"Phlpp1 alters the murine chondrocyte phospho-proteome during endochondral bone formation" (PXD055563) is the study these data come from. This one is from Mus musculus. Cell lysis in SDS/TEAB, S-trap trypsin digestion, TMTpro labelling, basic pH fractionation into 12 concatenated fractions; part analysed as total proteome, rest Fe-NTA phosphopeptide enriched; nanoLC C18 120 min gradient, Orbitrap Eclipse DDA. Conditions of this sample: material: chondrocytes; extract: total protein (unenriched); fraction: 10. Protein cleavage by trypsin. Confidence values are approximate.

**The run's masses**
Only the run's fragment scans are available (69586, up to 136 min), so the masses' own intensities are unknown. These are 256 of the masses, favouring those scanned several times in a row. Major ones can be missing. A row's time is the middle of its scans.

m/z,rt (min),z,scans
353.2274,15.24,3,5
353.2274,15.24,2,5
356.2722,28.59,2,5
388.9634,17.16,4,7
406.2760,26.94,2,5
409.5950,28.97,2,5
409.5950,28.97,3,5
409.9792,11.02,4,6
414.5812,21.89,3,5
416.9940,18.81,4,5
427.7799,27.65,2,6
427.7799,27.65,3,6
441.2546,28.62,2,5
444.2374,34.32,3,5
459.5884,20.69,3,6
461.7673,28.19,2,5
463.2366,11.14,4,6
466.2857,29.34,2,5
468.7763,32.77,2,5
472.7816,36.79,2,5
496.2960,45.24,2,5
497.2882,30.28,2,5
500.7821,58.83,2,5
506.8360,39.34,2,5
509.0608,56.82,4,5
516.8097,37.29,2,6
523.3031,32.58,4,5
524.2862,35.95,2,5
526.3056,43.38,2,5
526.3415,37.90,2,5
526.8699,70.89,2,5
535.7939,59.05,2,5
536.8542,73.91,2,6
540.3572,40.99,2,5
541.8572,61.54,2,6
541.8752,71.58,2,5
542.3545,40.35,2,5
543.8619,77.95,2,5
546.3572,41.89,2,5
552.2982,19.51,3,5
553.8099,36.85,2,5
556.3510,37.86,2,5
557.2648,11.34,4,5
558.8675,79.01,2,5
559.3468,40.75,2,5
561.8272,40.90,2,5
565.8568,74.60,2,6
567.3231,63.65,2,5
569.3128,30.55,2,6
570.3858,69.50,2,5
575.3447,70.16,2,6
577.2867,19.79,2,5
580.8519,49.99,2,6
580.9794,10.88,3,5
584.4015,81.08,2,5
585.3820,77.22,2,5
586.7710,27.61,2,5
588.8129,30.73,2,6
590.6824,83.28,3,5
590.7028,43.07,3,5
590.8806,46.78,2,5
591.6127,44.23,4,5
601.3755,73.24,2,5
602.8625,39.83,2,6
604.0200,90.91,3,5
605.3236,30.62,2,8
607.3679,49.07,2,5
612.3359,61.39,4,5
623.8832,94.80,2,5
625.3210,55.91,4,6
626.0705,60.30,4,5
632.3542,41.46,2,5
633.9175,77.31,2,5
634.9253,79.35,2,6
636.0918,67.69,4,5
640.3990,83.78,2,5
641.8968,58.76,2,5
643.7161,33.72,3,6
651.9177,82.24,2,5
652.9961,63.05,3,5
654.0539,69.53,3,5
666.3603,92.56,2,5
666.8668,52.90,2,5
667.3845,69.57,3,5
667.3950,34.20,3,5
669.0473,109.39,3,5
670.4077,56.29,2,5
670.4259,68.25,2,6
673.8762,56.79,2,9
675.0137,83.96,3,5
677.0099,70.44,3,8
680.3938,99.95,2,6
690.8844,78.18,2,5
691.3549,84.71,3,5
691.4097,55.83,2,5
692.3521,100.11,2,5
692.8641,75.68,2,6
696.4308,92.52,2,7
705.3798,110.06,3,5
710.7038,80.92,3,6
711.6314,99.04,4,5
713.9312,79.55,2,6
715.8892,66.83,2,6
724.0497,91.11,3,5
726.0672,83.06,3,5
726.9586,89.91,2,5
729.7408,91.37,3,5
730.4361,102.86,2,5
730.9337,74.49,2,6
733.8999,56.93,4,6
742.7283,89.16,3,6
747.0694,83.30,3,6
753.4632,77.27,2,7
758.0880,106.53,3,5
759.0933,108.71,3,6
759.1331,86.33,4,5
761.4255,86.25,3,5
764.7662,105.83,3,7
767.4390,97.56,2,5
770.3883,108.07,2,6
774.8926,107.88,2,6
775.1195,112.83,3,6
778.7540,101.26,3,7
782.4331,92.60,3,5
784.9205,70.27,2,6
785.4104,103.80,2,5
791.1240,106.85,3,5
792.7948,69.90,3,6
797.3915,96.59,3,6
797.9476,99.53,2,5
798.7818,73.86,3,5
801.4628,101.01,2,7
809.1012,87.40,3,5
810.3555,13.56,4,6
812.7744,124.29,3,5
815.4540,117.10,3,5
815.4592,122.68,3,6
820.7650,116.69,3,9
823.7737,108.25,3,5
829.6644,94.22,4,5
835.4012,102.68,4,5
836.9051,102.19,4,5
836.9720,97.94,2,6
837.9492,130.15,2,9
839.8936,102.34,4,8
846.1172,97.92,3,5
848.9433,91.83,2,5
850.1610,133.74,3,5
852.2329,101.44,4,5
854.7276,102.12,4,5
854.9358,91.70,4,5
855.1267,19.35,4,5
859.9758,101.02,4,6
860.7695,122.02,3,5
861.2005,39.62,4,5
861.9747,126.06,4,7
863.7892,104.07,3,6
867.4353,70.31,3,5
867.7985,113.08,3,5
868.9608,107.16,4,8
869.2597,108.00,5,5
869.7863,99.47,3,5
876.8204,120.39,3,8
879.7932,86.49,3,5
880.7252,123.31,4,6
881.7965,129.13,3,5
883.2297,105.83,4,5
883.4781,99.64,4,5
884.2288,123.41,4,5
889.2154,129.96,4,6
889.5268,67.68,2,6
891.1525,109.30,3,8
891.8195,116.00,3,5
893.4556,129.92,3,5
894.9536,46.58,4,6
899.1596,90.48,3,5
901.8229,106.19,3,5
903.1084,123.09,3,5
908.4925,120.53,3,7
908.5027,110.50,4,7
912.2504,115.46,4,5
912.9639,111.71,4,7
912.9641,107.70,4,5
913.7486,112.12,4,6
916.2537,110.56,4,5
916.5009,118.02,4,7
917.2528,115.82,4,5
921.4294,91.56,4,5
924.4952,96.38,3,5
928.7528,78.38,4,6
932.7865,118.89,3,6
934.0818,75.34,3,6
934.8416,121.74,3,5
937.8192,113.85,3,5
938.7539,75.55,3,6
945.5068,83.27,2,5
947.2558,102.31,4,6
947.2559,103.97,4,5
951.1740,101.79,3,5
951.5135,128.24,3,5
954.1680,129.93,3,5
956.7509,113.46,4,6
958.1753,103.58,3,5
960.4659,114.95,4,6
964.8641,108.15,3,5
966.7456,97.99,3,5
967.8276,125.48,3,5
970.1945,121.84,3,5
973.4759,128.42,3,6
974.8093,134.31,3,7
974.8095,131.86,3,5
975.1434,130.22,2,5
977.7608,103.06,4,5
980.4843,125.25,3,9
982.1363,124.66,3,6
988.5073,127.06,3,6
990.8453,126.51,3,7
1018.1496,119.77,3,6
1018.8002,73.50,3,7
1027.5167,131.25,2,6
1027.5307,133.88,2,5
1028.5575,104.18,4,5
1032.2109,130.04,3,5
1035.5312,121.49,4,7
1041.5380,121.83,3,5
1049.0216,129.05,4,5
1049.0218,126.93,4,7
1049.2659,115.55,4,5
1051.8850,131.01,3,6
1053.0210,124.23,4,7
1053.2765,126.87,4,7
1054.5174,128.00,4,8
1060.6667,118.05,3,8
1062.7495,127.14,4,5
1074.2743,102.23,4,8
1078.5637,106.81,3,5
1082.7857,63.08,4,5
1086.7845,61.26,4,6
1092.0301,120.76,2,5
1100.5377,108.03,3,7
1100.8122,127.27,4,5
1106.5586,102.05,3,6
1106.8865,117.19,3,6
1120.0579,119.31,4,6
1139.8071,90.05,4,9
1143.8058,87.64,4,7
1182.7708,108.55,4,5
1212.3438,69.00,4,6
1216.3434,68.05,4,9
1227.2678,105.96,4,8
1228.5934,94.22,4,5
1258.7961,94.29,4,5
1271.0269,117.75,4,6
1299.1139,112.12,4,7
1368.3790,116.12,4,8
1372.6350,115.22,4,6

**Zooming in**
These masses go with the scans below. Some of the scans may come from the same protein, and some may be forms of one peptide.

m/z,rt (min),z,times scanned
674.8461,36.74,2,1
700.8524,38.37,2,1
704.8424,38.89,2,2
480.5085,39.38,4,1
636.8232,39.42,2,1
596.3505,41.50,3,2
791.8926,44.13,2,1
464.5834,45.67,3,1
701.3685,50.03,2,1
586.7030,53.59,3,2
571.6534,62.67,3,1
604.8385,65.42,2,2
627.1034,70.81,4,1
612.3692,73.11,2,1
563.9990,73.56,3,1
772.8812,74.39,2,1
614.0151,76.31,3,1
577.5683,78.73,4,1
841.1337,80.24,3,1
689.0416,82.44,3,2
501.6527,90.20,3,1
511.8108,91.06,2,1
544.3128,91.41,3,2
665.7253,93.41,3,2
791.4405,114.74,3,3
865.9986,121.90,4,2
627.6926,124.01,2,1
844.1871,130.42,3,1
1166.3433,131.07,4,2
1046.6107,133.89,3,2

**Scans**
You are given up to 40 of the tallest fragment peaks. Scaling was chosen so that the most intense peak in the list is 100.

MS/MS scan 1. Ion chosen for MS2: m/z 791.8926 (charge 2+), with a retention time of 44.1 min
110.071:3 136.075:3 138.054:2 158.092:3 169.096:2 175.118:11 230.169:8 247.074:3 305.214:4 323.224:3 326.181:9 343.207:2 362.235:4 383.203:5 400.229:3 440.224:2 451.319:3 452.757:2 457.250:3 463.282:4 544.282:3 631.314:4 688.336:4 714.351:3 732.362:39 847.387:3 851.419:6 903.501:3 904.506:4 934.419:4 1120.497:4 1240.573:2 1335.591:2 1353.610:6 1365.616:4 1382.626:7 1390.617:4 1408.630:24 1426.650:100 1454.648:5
Peaks accounted for:
y1 +R	175.118
y3 +PA	343.207
y4 +G	400.229
y5 +G	457.250
y6 +S	544.282
y7 +S	631.314
y8 +T	732.362
y9 +D	847.387
y10 +S	934.419
y11 +W	1120.497
b1 +[TMTpro]-G	362.235
b2 +T	463.282
b5 +WSD	851.419
b10	1240.573
y1-NH3	158.092
y3-NH3	326.181
y4-NH3	383.203
y5-NH3	440.224
y8-H2O	714.351
cleaved tag	305.214
Candidates:
  [TMTpro]-GTWSDTSSGGPAR (99%)
Protein: Protein transport protein Sec61 subunit alpha isoform 1 (Sec61a1, P61620)

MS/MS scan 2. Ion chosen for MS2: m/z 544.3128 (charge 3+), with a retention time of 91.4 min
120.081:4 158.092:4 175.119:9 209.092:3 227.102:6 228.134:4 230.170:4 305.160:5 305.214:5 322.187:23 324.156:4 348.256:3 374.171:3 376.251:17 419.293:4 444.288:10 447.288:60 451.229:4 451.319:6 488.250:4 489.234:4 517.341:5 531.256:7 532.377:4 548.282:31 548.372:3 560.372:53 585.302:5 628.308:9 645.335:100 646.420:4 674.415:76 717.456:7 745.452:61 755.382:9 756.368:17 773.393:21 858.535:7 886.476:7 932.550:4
Peaks accounted for:
y1 +R	175.119
y2 +F	322.187
y3 +E	451.229
y4 +P	548.282
y5 +P	645.335
y6 +Q	773.393
y7 +L	886.476
b1 +[TMTpro]-A	376.251
b2 +A	447.288
b3 +L	560.372
b4 +N	674.415
b5 +A	745.452
b6 +L	858.535
y1-NH3	158.092
y2-NH3	305.160
y4-NH3	531.256
y5-NH3	628.308
y6-H2O	755.382
y6-NH3	756.368
a1	348.256
a2	419.293
a3	532.377
a4	646.420
a5	717.456
internal PE-H2O	209.092
internal PE	227.102
internal LN	228.134
internal PPE	324.156
internal PEF	374.171
imm(F)	120.081
cleaved tag	305.214
Candidates:
  [TMTpro]-AALNALQPPEFR (99%)
Protein: Vacuolar ATPase assembly integral membrane protein Vma21 (Vma21, Q78T54)

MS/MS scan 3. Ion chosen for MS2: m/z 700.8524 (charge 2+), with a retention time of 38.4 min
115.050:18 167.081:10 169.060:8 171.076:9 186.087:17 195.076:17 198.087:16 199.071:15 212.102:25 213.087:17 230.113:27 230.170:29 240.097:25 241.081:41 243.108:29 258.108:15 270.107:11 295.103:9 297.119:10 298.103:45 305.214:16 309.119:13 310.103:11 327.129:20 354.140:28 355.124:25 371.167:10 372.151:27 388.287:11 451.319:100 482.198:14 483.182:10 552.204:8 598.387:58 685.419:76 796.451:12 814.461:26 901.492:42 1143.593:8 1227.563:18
Peaks accounted for:
y1 +K[TMTpro]	451.319
y2 +F	598.387
y3 +S	685.419
y4 +E	814.461
y5 +S	901.492
y8 +GGQ	1143.593
b2 +QE	258.108
b4 +GG	372.151
y4-H2O	796.451
b2-H2O	240.097
b2-NH3	241.081
b3-H2O	297.119
b3-NH3	298.103
b4-H2O	354.140
b4-NH3	355.124
b5-H2O	482.198
b5-NH3	483.182
a2	230.113
internal GG	115.050
internal GQ	186.087
internal GGQ	243.108
cleaved tag	305.214
Candidates:
  QEGGQSESFK[TMTpro] (99%)
Protein: Probable ATP-dependent RNA helicase DDX46 (Ddx46, Q569Z5)

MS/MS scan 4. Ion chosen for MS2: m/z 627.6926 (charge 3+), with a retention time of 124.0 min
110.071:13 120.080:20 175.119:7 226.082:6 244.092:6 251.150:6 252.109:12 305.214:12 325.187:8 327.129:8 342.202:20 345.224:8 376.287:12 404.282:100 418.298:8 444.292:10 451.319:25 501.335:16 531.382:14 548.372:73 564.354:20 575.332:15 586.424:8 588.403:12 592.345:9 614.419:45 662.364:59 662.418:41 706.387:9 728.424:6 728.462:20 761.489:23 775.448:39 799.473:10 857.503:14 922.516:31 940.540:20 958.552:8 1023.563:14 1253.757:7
Peaks accounted for:
y1 +R	175.119
y3 +IG	345.224
y4 +V	444.292
y5 +M	575.332
y6 +S	662.364
y7 +I	775.448
y8 +F	922.516
y9 +T	1023.563
b1 +[TMTpro]-V	404.282
b2 +P	501.335
b3 +I	614.419
b4 +N	728.462
b5 +E	857.503
b6 +T	958.552
b6-H2O	940.540
a1	376.287
a3	586.424
internal NE-H2O	226.082
internal NE	244.092
internal PIN	325.187
imm(F)	120.080
cleaved tag	305.214
Candidates:
  [TMTpro]-VPINETFISMVIGR at M+1 (99%)
Protein: WASH complex subunit 5 (Washc5, Q8C2E7)

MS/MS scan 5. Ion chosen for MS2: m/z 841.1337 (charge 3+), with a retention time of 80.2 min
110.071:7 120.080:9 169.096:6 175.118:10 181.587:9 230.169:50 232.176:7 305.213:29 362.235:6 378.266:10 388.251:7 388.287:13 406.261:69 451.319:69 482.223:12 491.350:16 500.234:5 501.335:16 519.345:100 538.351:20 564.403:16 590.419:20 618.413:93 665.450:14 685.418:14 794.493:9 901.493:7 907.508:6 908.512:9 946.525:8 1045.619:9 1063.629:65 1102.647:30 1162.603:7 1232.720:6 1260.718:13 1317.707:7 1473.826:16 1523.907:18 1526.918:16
Peaks accounted for:
y1 +K[TMTpro]	451.319
y2 +S	538.351
y3 +F	685.418
y5 +SE	901.493
y7 +NF	1162.603
b4	1102.647
b6 +AS	1260.718
b8 +VN	1473.826
a6	1232.720
imm(H)	110.071
imm(F)	120.080
cleaved tag	305.213
Candidates:
  [TMTpro]-K[TMTpro]HP[Oxidation]DASVNFSEFSK[TMTpro] (40%)
  [TMTpro]-K[TMTpro]H[Oxidation]PDASVNFSEFSK[TMTpro] (35%)
Protein: High mobility group protein B1 (Hmgb1, P63158), if the peptide is right

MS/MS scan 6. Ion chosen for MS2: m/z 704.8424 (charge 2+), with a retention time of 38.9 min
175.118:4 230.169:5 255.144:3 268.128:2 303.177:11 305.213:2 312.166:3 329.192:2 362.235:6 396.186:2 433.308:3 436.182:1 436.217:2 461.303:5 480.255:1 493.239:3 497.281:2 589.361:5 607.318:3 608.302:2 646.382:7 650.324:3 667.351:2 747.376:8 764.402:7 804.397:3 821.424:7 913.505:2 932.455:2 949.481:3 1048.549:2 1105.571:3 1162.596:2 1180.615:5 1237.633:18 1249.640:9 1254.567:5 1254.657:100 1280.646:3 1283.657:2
Peaks accounted for:
y1 +R	175.118
y2 +Q	303.177
cleaved tag	305.213
Candidates:
  [TMTpro]-QQWEDDQR (90%)
Protein: Pre-mRNA-splicing factor ATP-dependent RNA helicase PRP16 (Dhx38, Q80X98)

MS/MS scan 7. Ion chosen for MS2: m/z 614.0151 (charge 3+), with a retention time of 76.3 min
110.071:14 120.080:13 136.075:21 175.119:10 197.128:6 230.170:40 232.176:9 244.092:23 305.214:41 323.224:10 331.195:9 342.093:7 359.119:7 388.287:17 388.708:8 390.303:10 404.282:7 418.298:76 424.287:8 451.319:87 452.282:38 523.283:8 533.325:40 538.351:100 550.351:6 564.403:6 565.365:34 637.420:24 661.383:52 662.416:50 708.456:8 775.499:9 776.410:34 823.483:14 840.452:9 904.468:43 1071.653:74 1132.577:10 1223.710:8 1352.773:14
Peaks accounted for:
y1 +K[TMTpro]	451.319
y2 +S	538.351
y3 +V	637.420
y4 +A	708.456
y5 +D	823.483
b1 +[TMTpro]-L	418.298
b2 +N[Deamidated]	533.325
b3 +Q	661.383
b4 +D	776.410
b5 +Q	904.468
b7 +LD	1132.577
a1	390.303
internal N[Deamidated]Q	244.092
internal N[Deamidated]QD	359.119
cleaved tag	305.214
Candidates:
  [TMTpro]-LN[Deamidated]QDQLDAVSK[TMTpro] (99%)
Protein: Caprin-1 (Caprin1, Q60865)

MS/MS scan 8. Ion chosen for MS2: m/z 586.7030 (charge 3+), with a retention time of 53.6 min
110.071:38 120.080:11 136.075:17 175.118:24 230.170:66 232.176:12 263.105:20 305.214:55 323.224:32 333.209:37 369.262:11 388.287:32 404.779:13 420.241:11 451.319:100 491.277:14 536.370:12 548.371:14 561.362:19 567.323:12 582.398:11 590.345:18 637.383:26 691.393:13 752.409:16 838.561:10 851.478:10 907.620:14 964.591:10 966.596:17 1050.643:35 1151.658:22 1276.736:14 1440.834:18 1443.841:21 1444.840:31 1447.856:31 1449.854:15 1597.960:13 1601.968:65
Peaks accounted for:
y1 +K[TMTpro]	451.319
y3 +AD	637.383
y4 +D	752.409
y5 +V	851.478
b1^2 +[TMTpro]-K[TMTpro]	369.262
b2^2 +A	404.779
b3 +V	907.620
b5^2 +VD	561.362
cleaved tag	305.214
Candidates:
  [TMTpro]-K[TMTpro]AVVDADK[TMTpro] (99%)
Protein: Probable ATP-dependent RNA helicase DDX46 (Ddx46, Q569Z5)

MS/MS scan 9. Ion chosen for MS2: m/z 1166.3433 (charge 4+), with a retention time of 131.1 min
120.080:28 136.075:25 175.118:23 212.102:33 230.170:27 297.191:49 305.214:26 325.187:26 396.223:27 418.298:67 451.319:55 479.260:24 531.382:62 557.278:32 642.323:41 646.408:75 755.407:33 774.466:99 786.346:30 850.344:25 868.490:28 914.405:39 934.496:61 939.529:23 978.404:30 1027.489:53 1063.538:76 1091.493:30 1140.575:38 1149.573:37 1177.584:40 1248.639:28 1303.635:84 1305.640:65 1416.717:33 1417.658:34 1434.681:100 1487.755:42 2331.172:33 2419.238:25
Peaks accounted for:
y1 +R	175.118
y7	850.344
y8 +Q	978.404
y9 +L	1091.493
y21	2419.238
b1 +[TMTpro]-L	418.298
b2 +L	531.382
b3 +D	646.408
b4 +Q	774.466
b5 +C[Carbamidomethyl]	934.496
b6 +E	1063.538
b7 +N	1177.584
b8 +Q	1305.640
b9 +E	1434.681
y5-CH4SO	557.278
y7-CH4SO	786.346
y8-CH4SO	914.405
y9-CH4SO	1027.489
y10-CH4SO	1140.575
y11-CH4SO	1303.635
y12-CH4SO	1416.717
y13-CH4SO	1487.755
b9-NH3	1417.658
internal PGG	212.102
internal PGGI	325.187
internal PGGIA	396.223
internal PPVYGQ	642.323
imm(Y)	136.075
cleaved tag	305.214
Candidates:
  [TMTpro]-LLDQC[Carbamidomethyl]ENQELEAPGGIATPPVYGQLLALYLLQNDM[Oxidation]NNAR (90%)
Protein: COP9 signalosome complex subunit 8 (Cops8, Q8VBV7)

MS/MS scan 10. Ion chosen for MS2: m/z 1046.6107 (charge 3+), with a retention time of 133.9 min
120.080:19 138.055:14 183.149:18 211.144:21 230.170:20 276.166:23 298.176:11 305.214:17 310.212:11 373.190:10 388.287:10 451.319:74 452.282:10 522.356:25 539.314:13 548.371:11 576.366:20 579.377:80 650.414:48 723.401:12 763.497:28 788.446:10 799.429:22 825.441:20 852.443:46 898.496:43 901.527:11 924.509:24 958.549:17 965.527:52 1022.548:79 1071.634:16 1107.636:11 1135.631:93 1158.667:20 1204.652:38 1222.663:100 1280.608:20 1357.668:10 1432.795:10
Peaks accounted for:
y1 +K[TMTpro]	451.319
y2 +A	522.356
y3 +G	579.377
y4 +A	650.414
y5 +L	763.497
b3 +[TMTpro]-GTL	576.366
b4 +M[Oxidation]	723.401
b5 +E	852.443
b6 +L	965.527
b7 +G	1022.548
b8 +I	1135.631
b9 +S	1222.663
b11 +PI	1432.795
b5-CH4SO	788.446
b6-CH4SO	901.527
b7-CH4SO	958.549
b8-CH4SO	1071.634
b9-CH4SO	1158.667
b9-H2O	1204.652
a3	548.371
a8	1107.636
internal PI-CO	183.149
internal PI	211.144
internal ISP	298.176
internal PIV	310.212
internal IMQ	373.190
cleaved tag	305.214
Candidates:
  [TMTpro]-GTLM[Oxidation]ELGISPIVTSGLIMQLLAGAK[TMTpro] (99%)
Protein: Protein transport protein Sec61 subunit alpha isoform 1 (Sec61a1, P61620) (or a close relative)

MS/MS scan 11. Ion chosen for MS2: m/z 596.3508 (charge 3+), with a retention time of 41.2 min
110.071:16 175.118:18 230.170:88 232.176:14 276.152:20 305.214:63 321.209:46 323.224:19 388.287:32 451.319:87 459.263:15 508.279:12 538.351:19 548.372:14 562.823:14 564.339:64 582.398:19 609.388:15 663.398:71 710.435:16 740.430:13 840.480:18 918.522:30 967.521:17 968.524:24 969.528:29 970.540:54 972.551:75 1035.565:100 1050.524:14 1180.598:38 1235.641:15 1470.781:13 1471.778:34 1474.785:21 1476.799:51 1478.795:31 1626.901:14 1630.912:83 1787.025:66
Peaks accounted for:
y1 +K[TMTpro]	451.319
y3 +PD	663.398
y6 +EEE	1050.524
b4^2	562.823
cleaved tag	305.214
Candidates:
  [TMTpro]-K[TMTpro]EEEPDK[TMTpro] (90%)
Protein: Pre-mRNA-splicing factor ATP-dependent RNA helicase PRP16 (Dhx38, Q80X98)

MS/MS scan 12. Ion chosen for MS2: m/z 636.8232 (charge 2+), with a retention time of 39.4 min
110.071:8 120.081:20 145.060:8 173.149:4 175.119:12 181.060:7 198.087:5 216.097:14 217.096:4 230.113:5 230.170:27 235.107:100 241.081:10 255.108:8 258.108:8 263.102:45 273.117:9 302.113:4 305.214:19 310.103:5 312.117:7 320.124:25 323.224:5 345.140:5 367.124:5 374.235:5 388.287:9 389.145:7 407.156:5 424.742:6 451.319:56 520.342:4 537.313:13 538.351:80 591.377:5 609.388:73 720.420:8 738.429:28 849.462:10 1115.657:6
Peaks accounted for:
y1 +K[TMTpro]	451.319
y2 +S	538.351
y3 +A	609.388
y4 +E	738.429
b2 +DF	263.102
b3 +G	320.124
b4 +S	407.156
y2-H2O	520.342
y3-H2O	591.377
y4-H2O	720.420
y5-NH3	849.462
y5-H2O^2	424.742
b3-H2O	302.113
b4-H2O	389.145
a2	235.107
internal GS	145.060
internal SQ-H2O	198.087
internal SQ	216.097
internal QE-CO	230.113
internal GSQ-H2O	255.108
internal QE	258.108
internal GSQ	273.117
internal SQE	345.140
imm(F)	120.081
cleaved tag	305.214
Candidates:
  DFGSQEASK[TMTpro] (99%)
Protein: von Willebrand factor A domain-containing protein 5A (Vwa5a, Q99KC8)

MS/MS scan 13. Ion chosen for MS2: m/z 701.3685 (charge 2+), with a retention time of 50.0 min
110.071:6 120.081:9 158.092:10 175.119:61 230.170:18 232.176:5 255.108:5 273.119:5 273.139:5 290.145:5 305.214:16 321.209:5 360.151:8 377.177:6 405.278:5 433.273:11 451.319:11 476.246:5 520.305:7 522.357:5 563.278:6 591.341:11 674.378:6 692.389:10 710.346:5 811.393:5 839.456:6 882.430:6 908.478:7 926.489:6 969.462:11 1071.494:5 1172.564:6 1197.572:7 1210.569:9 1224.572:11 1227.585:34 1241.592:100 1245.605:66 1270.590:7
Peaks accounted for:
y1 +R	175.119
y2 +D	290.145
y3 +S	377.177
y4 +V	476.246
y5 +S	563.278
y6 +F	710.346
y7 +T	811.393
y8 +A	882.430
y9 +S	969.462
b1 +[TMTpro]-Q	433.273
b2 +S	520.305
b3 +A	591.341
b4 +T	692.389
b5 +F	839.456
b6 +S	926.489
y1-NH3	158.092
y2-NH3	273.119
y3-NH3	360.151
y5-H2O^2	273.139
b4-H2O	674.378
b6-H2O	908.478
a1	405.278
imm(F)	120.081
cleaved tag	305.214
Candidates:
  [TMTpro]-QSATFSVSDR (99%)
Protein: Nucleolar complex protein 2 homolog (Noc2l, Q9WV70)

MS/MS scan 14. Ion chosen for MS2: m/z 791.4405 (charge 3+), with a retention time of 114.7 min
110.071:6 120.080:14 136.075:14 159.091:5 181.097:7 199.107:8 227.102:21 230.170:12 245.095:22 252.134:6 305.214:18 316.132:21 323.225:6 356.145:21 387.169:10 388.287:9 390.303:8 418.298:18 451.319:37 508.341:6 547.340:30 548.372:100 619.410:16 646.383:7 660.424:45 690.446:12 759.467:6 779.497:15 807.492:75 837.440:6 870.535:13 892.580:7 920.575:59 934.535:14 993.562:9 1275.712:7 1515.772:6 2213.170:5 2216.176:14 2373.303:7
Peaks accounted for:
y1 +K[TMTpro]	451.319
y2 +P	548.372
y3 +A	619.410
y4 +A	690.446
y6 +PM[Oxidation]	934.535
b1 +[TMTpro]-L	418.298
b2 +E	547.340
b3 +L	660.424
b4 +F	807.492
b5 +L	920.575
b8 +PEE	1275.712
y6-CH4SO	870.535
a1	390.303
a4	779.497
a5	892.580
internal PE-CO	199.107
internal PE	227.102
internal PM[Oxidation]	245.095
internal PM[Oxidation]A	316.132
internal PEE	356.145
internal PM[Oxidation]AA	387.169
imm(F)	120.080
imm(Y)	136.075
cleaved tag	305.214
Candidates:
  [TMTpro]-LELFLPEEYPM[Oxidation]AAPK[TMTpro] (99%)
Protein: Ubiquitin-conjugating enzyme E2 N (Ube2n, P61089)

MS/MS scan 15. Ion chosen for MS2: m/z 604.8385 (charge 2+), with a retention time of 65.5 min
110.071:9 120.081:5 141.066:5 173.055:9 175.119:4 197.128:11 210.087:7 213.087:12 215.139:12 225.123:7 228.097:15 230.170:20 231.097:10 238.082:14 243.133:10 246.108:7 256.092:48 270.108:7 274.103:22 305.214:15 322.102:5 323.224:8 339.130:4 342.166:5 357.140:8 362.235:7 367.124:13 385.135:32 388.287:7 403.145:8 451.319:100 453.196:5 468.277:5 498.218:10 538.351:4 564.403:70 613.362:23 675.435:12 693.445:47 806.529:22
Peaks accounted for:
y1 +K[TMTpro]	451.319
y3 +LE	693.445
y4 +I	806.529
b4	403.145
y3-H2O	675.435
b3-H2O	270.108
b4-H2O	385.135
b5-H2O	498.218
cleaved tag	305.214
Candidates:
  [Acetyl]-GSTDILEK[TMTpro] (70%)
  [Acetyl]-GSTDIELK[TMTpro] (20%)
Protein: PH and SEC7 domain-containing protein 3 (Psd3, Q2PFD7), if the peptide is right

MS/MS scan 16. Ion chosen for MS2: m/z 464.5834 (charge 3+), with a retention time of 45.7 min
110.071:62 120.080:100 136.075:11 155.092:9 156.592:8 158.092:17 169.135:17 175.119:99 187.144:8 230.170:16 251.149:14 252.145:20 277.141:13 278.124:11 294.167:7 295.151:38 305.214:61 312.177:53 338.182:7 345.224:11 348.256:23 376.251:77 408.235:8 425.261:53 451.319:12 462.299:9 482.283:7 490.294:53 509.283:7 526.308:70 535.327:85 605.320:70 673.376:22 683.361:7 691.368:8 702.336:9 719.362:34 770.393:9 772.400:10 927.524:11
Peaks accounted for:
y1 +R	175.119
y2 +H	312.177
y2^2	156.592
y3 +I	425.261
y4 +T	526.308
y5 +F	673.376
b1 +[TMTpro]-A	376.251
b2 +N	490.294
b3 +D	605.320
b4 +N	719.362
y1-NH3	158.092
y2-H2O	294.167
y2-NH3	295.151
y3-NH3	408.235
y4-NH3	509.283
y6-NH3	770.393
b4-NH3	702.336
a1	348.256
a2	462.299
a4	691.368
internal IH	251.149
imm(H)	110.071
imm(F)	120.080
cleaved tag	305.214
Candidates:
  [TMTpro]-ANDNFTIHR (99%)
Protein: von Willebrand factor A domain-containing protein 5A (Vwa5a, Q99KC8)

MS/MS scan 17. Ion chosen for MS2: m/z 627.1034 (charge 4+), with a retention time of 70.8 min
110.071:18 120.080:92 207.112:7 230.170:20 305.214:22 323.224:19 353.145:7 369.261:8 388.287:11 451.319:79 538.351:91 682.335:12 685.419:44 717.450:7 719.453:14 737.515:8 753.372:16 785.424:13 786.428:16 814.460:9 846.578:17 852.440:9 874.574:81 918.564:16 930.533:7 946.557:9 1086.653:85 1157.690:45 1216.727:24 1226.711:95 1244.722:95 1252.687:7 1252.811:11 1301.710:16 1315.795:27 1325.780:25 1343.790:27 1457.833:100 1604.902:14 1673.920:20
Peaks accounted for:
y1 +K[TMTpro]	451.319
y2 +S	538.351
y3 +F	685.419
y4 +E	814.460
b1 +[TMTpro]-K[TMTpro]	737.515
b1^2	369.261
b2 +H	874.574
b4 +PD	1086.653
b5 +A	1157.690
b6 +S	1244.722
b7 +V	1343.790
b8 +N	1457.833
b9 +F	1604.902
b6-H2O	1226.711
b7-H2O	1325.780
b10-H2O	1673.920
a2	846.578
a6	1216.727
a7	1315.795
imm(H)	110.071
imm(F)	120.080
cleaved tag	305.214
Candidates:
  [TMTpro]-K[TMTpro]HPDASVNFSEFSK[TMTpro] (99%)
Protein: High mobility group protein B1 (Hmgb1, P63158)

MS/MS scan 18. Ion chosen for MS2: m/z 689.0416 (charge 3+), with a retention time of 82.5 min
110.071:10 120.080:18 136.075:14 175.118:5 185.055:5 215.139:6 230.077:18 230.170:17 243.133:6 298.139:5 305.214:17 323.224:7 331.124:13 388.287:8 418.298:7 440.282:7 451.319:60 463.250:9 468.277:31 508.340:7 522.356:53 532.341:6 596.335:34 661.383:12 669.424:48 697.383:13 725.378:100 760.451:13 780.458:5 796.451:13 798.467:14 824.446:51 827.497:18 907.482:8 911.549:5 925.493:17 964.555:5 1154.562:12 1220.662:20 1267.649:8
Peaks accounted for:
y1 +K[TMTpro]	451.319
y2 +A	522.356
y3 +F	669.424
y4 +E	798.467
y5 +L	911.549
b1 +[TMTpro]-Y	468.277
b2 +Q	596.335
b3 +E	725.378
b4 +V	824.446
b5 +T	925.493
b7 +NN[Deamidated]	1154.562
b8 +L	1267.649
y4-H2O	780.458
b5-H2O	907.482
a1	440.282
a3	697.383
a4	796.451
internal LE-CO	215.139
internal NN[Deamidated]	230.077
internal LE	243.133
internal TNN[Deamidated]	331.124
imm(F)	120.080
imm(Y)	136.075
cleaved tag	305.214
Candidates:
  [TMTpro]-YQEVTNN[Deamidated]LEFAK[TMTpro] (65%)
  [TMTpro]-YQEVTN[Deamidated]NLEFAK[TMTpro] (30%)
Protein: Caprin-1 (Caprin1, Q60865)

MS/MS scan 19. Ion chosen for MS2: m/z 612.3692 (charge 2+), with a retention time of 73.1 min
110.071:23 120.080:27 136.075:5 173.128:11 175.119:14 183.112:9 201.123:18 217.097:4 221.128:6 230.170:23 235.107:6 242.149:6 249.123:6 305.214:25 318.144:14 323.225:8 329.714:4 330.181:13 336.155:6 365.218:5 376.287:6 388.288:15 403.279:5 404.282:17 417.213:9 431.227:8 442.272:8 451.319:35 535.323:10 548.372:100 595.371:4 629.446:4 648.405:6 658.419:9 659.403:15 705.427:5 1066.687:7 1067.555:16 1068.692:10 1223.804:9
Peaks accounted for:
y1 +K[TMTpro]	451.319
y2 +P	548.372
b2 +VT	201.123
y3-H2O	658.419
y3-NH3	659.403
b2-H2O	183.112
b3-H2O	330.181
b4-H2O	417.213
a2	173.128
internal FS-H2O	217.097
internal TF-CO	221.128
internal FS	235.107
internal LQ	242.149
internal TF	249.123
internal TFS-H2O	318.144
internal TFS	336.155
imm(F)	120.080
cleaved tag	305.214
Candidates:
  VTFSLQPK[TMTpro] (60%)
Protein: von Willebrand factor A domain-containing protein 5A (Vwa5a, Q99KC8), if the peptide is right

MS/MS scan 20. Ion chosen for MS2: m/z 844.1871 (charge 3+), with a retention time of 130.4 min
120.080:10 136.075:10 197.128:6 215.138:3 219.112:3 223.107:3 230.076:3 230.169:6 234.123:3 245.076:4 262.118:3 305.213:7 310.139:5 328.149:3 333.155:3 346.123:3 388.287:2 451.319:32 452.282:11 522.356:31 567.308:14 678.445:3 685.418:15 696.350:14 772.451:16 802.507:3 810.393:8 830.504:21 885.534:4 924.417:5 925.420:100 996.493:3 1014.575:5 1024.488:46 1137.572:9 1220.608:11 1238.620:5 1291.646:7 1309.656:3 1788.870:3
Peaks accounted for:
y1 +K[TMTpro]	451.319
y3 +NI	678.445
y12^2	802.507
b5	830.504
cleaved tag	305.213
Candidates:
  [TMTpro]-LQQGVPETIALLTLANIK[TMTpro] (60%)
Protein: Phospholipid-transporting ATPase ID (Atp8b2, P98199), if the peptide is right

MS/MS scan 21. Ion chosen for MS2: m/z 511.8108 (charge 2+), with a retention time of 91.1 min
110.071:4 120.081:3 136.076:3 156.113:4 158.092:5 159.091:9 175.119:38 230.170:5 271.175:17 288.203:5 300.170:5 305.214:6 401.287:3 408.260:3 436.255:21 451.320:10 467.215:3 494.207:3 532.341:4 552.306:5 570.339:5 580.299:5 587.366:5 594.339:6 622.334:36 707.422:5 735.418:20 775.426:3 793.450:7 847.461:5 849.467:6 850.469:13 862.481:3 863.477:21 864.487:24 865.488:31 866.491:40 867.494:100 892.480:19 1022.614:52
Peaks accounted for:
y1 +R	175.119
y2 +L	288.203
y3 +L	401.287
b4	622.334
b5 +L	735.418
y1-NH3	158.092
y2-NH3	271.175
a4	594.339
a5	707.422
p	1022.614
imm(F)	120.081
imm(Y)	136.076
Candidates:
  [Acetyl]-YIFRLLR (40%)
Protein: Homeobox protein goosecoid-2 (Gsc2, A0A8Q0LQJ1), if the peptide is right

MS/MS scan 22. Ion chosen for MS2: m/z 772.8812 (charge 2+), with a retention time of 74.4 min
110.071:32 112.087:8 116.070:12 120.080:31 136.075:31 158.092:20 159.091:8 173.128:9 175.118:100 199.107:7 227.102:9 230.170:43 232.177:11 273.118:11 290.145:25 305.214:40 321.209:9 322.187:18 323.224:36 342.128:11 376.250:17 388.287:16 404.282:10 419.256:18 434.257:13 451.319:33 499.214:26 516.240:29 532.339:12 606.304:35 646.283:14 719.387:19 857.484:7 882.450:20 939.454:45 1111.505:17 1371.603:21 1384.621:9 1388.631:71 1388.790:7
Peaks accounted for:
y1 +R	175.118
y2 +D	290.145
y4 +PE	516.240
y7 +LYF	939.454
y9 +GD	1111.505
b1 +[TMTpro]-E	434.257
b3 +GD	606.304
b4 +L	719.387
b5 +Y	882.450
y1-NH3	158.092
y2-NH3	273.118
y4-NH3	499.214
y5-NH3	646.283
internal PE-CO	199.107
internal PE	227.102
internal PED	342.128
imm(R-NH3)	112.087
imm(F)	120.080
imm(Y)	136.075
cleaved tag	305.214
Candidates:
  [TMTpro]-EGDLYFPEDR (99%)
Protein: TAF6-like RNA polymerase II p300/CBP-associated factor-associated factor 65 kDa subunit 6L (Taf6l, Q8R2K4)

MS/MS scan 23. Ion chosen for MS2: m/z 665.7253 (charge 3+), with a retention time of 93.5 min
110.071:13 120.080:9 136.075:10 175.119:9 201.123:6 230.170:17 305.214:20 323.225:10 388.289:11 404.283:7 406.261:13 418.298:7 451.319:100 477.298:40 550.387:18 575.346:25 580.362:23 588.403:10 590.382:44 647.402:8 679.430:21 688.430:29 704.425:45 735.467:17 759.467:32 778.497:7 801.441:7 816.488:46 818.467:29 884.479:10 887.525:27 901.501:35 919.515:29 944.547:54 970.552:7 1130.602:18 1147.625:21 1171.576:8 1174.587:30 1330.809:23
Peaks accounted for:
y1 +K[TMTpro]	451.319
y2 +V	550.387
y4 +AN	735.467
b1 +[TMTpro]-T	406.261
b2 +A	477.298
b3 +L	590.382
b4 +N	704.425
b5 +N	818.467
b6 +T	919.515
b8 +LD	1147.625
y3-NH3	647.402
b5-NH3	801.441
b6-H2O	901.501
b8-NH3	1130.602
cleaved tag	305.214
Candidates:
  [TMTpro]-TALNNTLDLANVK[TMTpro] (90%)
Protein: WASH complex subunit 5 (Washc5, Q8C2E7)

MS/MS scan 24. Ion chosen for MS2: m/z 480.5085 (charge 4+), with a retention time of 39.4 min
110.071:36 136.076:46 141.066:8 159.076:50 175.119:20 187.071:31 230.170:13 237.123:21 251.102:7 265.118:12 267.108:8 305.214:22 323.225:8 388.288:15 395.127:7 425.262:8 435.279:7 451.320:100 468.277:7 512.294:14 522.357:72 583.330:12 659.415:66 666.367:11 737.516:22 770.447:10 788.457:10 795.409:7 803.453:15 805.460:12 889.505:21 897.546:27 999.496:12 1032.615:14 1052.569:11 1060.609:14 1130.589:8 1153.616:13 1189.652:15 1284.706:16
Peaks accounted for:
y1 +R	175.119
y3 +HL	425.262
y4 +S	512.294
y5 +A	583.330
b1 +[TMTpro]-K[TMTpro]	737.516
b2 +C[Carbamidomethyl]	897.546
b3 +Y	1060.609
b4 +E	1189.652
y6-CH4SO	666.367
y7-CH4SO	795.409
a3	1032.615
imm(H)	110.071
imm(Y)	136.076
cleaved tag	305.214
Candidates:
  [TMTpro]-K[TMTpro]C[Carbamidomethyl]YEM[Oxidation]ASHLR (99%)
Protein: Profilin-1 (Pfn1, P62962)

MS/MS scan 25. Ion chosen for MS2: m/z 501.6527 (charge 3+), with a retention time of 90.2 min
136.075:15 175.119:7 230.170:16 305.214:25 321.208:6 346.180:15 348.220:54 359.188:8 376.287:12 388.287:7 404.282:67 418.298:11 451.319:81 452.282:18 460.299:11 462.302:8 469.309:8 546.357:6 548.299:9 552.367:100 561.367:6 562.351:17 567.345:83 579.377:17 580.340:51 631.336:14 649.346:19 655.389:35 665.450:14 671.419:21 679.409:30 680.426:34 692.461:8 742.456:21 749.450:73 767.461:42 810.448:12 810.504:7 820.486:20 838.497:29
Peaks accounted for:
y1 +K[TMTpro]	451.319
y2 +T	552.367
y3 +I	665.450
b1 +[TMTpro]-V	404.282
b2 +Y	567.345
b3 +L	680.426
b4 +S	767.461
b5 +A	838.497
b4-H2O	749.450
b5-H2O	820.486
a1	376.287
a5	810.504
imm(Y)	136.075
cleaved tag	305.214
Candidates:
  [TMTpro]-VYLSAITK[TMTpro] (99%)
Protein: WASH complex subunit 5 (Washc5, Q8C2E7)

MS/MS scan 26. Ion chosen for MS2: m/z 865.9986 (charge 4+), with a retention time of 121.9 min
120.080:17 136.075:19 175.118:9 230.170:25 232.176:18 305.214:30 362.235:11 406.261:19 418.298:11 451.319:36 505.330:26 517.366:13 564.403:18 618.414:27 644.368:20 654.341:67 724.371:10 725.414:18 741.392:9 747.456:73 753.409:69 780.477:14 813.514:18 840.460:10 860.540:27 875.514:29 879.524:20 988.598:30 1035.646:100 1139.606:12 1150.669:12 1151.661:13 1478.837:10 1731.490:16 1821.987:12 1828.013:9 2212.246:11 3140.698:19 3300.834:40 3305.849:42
Peaks accounted for:
y1 +K[TMTpro]	451.319
y2 +L	564.403
y4 +TD	780.477
y6 +VR	1035.646
y7 +D	1150.669
b1 +[TMTpro]-T	406.261
b2 +V	505.330
b3 +L	618.414
b4 +E	747.456
b5 +L	860.540
b6 +Q	988.598
b7 +Y	1151.661
b10 +VLD	1478.837
imm(Y)	136.075
cleaved tag	305.214
Candidates:
  [TMTpro]-TVLELQYVLDK[TMTpro]LGDDDVRTDLK[TMTpro] (99%)
Protein: Caprin-1 (Caprin1, Q60865)

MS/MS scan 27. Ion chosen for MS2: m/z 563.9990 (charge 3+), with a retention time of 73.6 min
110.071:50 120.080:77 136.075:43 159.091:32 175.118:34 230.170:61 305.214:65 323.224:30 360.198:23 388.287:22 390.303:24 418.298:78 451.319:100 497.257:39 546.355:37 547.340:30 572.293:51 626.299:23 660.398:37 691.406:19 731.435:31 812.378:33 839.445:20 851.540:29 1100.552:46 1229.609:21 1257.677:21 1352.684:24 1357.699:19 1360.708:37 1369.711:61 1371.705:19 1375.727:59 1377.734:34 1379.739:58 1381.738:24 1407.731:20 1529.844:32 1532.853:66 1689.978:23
Peaks accounted for:
y1 +K[TMTpro]	451.319
y4 +PFR	851.540
b1 +[TMTpro]-I	418.298
b2 +E	547.340
b4 +YE	839.445
a1	390.303
p	1689.978
imm(F)	120.080
imm(Y)	136.075
cleaved tag	305.214
Candidates:
  [TMTpro]-IEYEPFRK[TMTpro] (65%)
Protein: Probable ATP-dependent RNA helicase DDX46 (Ddx46, Q569Z5), if the peptide is right

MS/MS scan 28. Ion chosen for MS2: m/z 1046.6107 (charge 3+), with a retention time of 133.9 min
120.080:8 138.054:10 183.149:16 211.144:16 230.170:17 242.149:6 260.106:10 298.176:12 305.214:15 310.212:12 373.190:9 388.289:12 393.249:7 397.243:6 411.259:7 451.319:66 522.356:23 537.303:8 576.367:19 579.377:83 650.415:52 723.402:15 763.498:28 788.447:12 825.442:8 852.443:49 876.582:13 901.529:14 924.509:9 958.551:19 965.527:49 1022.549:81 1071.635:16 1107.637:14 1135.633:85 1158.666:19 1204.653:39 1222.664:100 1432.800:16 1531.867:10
The same precursor as scan 10 and at about the same time. The peaks in common include scan 10's b8, b9, b11, y1, y2, y3, y4 and y5.
Peaks accounted for:
y1 +K[TMTpro]	451.319
y2 +A	522.356
y3 +G	579.377
y4 +A	650.415
y5 +L	763.498
y6 +L	876.582
b3 +[TMTpro]-GTL	576.367
b4 +M[Oxidation]	723.402
b5 +E	852.443
b6 +L	965.527
b7 +G	1022.549
b8 +I	1135.633
b9 +S	1222.664
b11 +PI	1432.800
b12 +V	1531.867
b5-CH4SO	788.447
b6-CH4SO	901.529
b7-CH4SO	958.551
b8-CH4SO	1071.635
b9-CH4SO	1158.666
b9-H2O	1204.653
a8	1107.637
internal PI-CO	183.149
internal PI	211.144
internal QL	242.149
internal MQ	260.106
internal ISP	298.176
internal PIV	310.212
internal IMQ	373.190
internal SPIV	397.243
internal ISPI	411.259
cleaved tag	305.214
Candidates:
  [TMTpro]-GTLM[Oxidation]ELGISPIVTSGLIMQLLAGAK[TMTpro] (99%)
Protein: Protein transport protein Sec61 subunit alpha isoform 1 (Sec61a1, P61620) (or a close relative)

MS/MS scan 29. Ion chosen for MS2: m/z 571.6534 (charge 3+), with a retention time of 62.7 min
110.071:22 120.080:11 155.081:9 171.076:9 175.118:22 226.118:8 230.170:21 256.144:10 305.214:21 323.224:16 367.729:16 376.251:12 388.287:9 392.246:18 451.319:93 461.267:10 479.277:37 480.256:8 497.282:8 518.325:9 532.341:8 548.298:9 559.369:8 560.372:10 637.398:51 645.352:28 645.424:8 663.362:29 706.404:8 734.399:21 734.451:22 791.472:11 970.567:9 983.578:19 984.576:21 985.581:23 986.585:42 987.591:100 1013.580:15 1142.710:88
Peaks accounted for:
y1 +K[TMTpro]	451.319
y2 +W	637.398
y3 +P	734.451
y3^2	367.729
y4 +G	791.472
b1 +[TMTpro]-S	392.246
b2 +S	479.277
b4 +PS	663.362
b5 +A	734.399
b2-H2O	461.267
b4-H2O	645.352
a5	706.404
cleaved tag	305.214
Candidates:
  [TMTpro]-SSPSATSGPWK[TMTpro] (99%)
Protein: Chromosome alignment-maintaining phosphoprotein 1 (Champ1, Q8K327)

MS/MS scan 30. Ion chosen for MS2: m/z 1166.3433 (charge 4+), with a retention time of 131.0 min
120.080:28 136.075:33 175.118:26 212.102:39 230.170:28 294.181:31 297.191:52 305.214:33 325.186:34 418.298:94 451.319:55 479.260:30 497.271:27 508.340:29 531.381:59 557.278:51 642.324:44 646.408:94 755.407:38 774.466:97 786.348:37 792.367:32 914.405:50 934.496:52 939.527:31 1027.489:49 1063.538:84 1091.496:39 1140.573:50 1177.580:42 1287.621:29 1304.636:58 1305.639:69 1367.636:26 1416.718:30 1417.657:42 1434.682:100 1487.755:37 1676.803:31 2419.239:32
Same precursor as scan 9 and at about the same time. The peaks in common include that scan's b5, b6, b7, b8, b9, y1, y9 and y21.
Peaks accounted for:
y1 +R	175.118
y9	1091.496
y11 +YL	1367.636
y21	2419.239
b1 +[TMTpro]-L	418.298
b2 +L	531.381
b3 +D	646.408
b4 +Q	774.466
b5 +C[Carbamidomethyl]	934.496
b6 +E	1063.538
b7 +N	1177.580
b8 +Q	1305.639
b9 +E	1434.682
b11 +LE	1676.803
y5-CH4SO	557.278
y7-CH4SO	786.348
y8-CH4SO	914.405
y9-CH4SO	1027.489
y10-CH4SO	1140.573
y12-CH4SO	1416.718
y13-CH4SO	1487.755
b8-H2O	1287.621
b9-NH3	1417.657
internal PGG	212.102
internal PPV	294.181
internal PGGI	325.186
internal PGGIAT	497.271
internal PPVYGQ	642.324
imm(Y)	136.075
cleaved tag	305.214
Candidates:
  [TMTpro]-LLDQC[Carbamidomethyl]ENQELEAPGGIATPPVYGQLLALYLLQNDM[Oxidation]NNAR (90%)
Protein: COP9 signalosome complex subunit 8 (Cops8, Q8VBV7)

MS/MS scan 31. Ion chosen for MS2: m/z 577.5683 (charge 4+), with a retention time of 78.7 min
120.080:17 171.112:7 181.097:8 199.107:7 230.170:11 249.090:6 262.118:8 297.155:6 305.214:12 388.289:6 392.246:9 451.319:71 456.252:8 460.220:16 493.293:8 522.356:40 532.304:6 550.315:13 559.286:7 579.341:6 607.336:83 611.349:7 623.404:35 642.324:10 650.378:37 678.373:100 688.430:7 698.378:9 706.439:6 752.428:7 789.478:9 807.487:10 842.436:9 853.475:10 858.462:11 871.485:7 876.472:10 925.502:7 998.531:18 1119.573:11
Peaks accounted for:
y1 +K[TMTpro]	451.319
y2 +A	522.356
y3 +T	623.404
y5 +TM[Oxidation]	871.485
b1 +[TMTpro]-S	392.246
b2 +T	493.293
b3 +G	550.315
b4 +G	607.336
b5 +A	678.373
b7 +PT	876.472
y4-CH4SO	706.439
y4-H2O	752.428
y5-CH4SO	807.487
y5-H2O	853.475
b3-H2O	532.304
b7-H2O	858.462
b9-H2O	1119.573
a4	579.341
a5	650.378
internal PT-CO	171.112
internal PT-H2O	181.097
internal PT	199.107
internal TM[Oxidation]	249.090
internal FN	262.118
internal PTFN	460.220
internal PTFNV	559.286
imm(F)	120.080
cleaved tag	305.214
Candidates:
  [TMTpro]-STGGAPTFNVTVTM[Oxidation]TAK[TMTpro] (99%)
Protein: Profilin-1 (Pfn1, P62962)

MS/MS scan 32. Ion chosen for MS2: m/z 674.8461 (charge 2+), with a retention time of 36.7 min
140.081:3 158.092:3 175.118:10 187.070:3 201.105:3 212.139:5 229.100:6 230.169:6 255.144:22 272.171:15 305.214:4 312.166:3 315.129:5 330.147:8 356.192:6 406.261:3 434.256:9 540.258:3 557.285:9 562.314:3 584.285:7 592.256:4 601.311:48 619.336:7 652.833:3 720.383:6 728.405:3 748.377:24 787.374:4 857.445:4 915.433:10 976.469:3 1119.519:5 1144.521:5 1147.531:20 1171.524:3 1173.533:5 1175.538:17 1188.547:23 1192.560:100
Peaks accounted for:
y1 +R	175.118
y2 +P	272.171
y5 +PMT	601.311
y7 +GE	787.374
y8 +Q	915.433
b1 +[TMTpro]-E	434.256
b2 +Q	562.314
b3 +G	619.336
b4 +E	748.377
b6 +PM	976.469
y1-NH3	158.092
y2-NH3	255.144
y3-NH3	356.192
y5-NH3	584.285
a1	406.261
a4	720.383
internal GE	187.070
internal PM-CO	201.105
internal PM	229.100
internal QGE	315.129
internal PMT	330.147
cleaved tag	305.214
Candidates:
  [TMTpro]-EQGEPMTPR (99%)
Protein: Pre-mRNA-splicing factor ATP-dependent RNA helicase PRP16 (Dhx38, Q80X98)

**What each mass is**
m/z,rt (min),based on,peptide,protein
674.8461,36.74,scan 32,[TMTpro]-EQGEPMTPR,Dhx38
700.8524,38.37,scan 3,QEGGQSESFK[TMTpro],Ddx46
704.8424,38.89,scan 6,[TMTpro]-QQWEDDQR,Dhx38
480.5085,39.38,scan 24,[TMTpro]-K[TMTpro]C[Carbamidomethyl]YEM[Oxidation]ASHLR,Pfn1
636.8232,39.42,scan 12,DFGSQEASK[TMTpro],Vwa5a
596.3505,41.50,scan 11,[TMTpro]-K[TMTpro]EEEPDK[TMTpro],Dhx38
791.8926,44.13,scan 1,[TMTpro]-GTWSDTSSGGPAR,Sec61a1
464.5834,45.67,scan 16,[TMTpro]-ANDNFTIHR,Vwa5a
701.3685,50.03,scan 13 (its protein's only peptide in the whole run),[TMTpro]-QSATFSVSDR,Noc2l (rests on one peptide)
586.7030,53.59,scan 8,[TMTpro]-K[TMTpro]AVVDADK[TMTpro],Ddx46
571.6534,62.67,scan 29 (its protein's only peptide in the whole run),[TMTpro]-SSPSATSGPWK[TMTpro],Champ1 (rests on one peptide)
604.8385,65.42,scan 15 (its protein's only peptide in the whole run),[Acetyl]-GSTDILEK[TMTpro] (uncertain),"Psd3, if the peptide is right (rests on one peptide)"
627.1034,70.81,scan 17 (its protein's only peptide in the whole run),[TMTpro]-K[TMTpro]HPDASVNFSEFSK[TMTpro],Hmgb1 (rests on one peptide)
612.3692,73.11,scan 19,VTFSLQPK[TMTpro] (uncertain),"Vwa5a, if the peptide is right"
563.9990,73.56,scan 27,[TMTpro]-IEYEPFRK[TMTpro] (uncertain),"Ddx46, if the peptide is right"
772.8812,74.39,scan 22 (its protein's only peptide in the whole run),[TMTpro]-EGDLYFPEDR,Taf6l (rests on one peptide)
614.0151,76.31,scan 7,[TMTpro]-LN[Deamidated]QDQLDAVSK[TMTpro],Caprin1
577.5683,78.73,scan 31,[TMTpro]-STGGAPTFNVTVTM[Oxidation]TAK[TMTpro],Pfn1
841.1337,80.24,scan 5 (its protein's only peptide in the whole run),[TMTpro]-K[TMTpro]HP[Oxidation]DASVNFSEFSK[TMTpro] (only a guess),"Hmgb1, if the peptide is right (rests on one peptide)"
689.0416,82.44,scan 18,[TMTpro]-YQEVTNN[Deamidated]LEFAK[TMTpro] (site uncertain),Caprin1
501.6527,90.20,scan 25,[TMTpro]-VYLSAITK[TMTpro],Washc5
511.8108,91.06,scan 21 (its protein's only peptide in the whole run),[Acetyl]-YIFRLLR (only a guess),"Gsc2, if the peptide is right (rests on one peptide)"
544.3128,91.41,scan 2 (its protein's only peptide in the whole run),[TMTpro]-AALNALQPPEFR,Vma21 (rests on one peptide)
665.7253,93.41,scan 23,[TMTpro]-TALNNTLDLANVK[TMTpro],Washc5
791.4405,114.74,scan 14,[TMTpro]-LELFLPEEYPM[Oxidation]AAPK[TMTpro],Ube2n
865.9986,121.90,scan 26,[TMTpro]-TVLELQYVLDK[TMTpro]LGDDDVRTDLK[TMTpro],Caprin1
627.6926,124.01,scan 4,[TMTpro]-VPINETFISMVIGR at M+1,Washc5
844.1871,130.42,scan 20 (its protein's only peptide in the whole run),[TMTpro]-LQQGVPETIALLTLANIK[TMTpro] (uncertain),"Atp8b2, if the peptide is right (rests on one peptide)"
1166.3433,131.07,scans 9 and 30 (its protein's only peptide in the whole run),[TMTpro]-LLDQC[Carbamidomethyl]ENQELEAPGGIATPPVYGQLLALYLLQNDM[Oxidation]NNAR,Cops8 (rests on one peptide)
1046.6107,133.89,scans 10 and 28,[TMTpro]-GTLM[Oxidation]ELGISPIVTSGLIMQLLAGAK[TMTpro],Sec61a1 (or a close relative)

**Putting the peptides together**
- Scans 1, 10 and 28: 2 peptides of Protein transport protein Sec61 subunit alpha isoform 1 (Sec61a1, P61620). These scans cover residues 74-98 and 322-334 of its 476 residues. 1 of the peptides could also come from a close relative.
- Scans 3 and 8: 2 peptides of Probable ATP-dependent RNA helicase DDX46 (Ddx46, Q569Z5). These scans cover residues 272-279 and 922-931 of its 1032 residues. Scan 27 may belong here too.
- Scans 4, 23 and 25: 3 peptides of WASH complex subunit 5 (Washc5, Q8C2E7). These scans cover residues 215-228, 312-324 and 929-936 of its 1159 residues.
- Scans 6, 11 and 32: 3 peptides of Pre-mRNA-splicing factor ATP-dependent RNA helicase PRP16 (Dhx38, Q80X98). These scans cover residues 314-321, 484-490 and 1212-1220 of its 1228 residues.
- Scans 7, 18 and 26: 3 peptides of Caprin-1 (Caprin1, Q60865). These scans cover residues 86-108 and 146-167 of its 707 residues.
- Scans 12 and 16: 2 peptides of von Willebrand factor A domain-containing protein 5A (Vwa5a, Q99KC8). These scans cover residues 539-547 and 558-566 of its 793 residues. Scan 19 may belong here too.
- Scans 24 and 31: 2 peptides of Profilin-1 (Pfn1, P62962). These scans cover residues 92-108 and 127-136 of its 140 residues.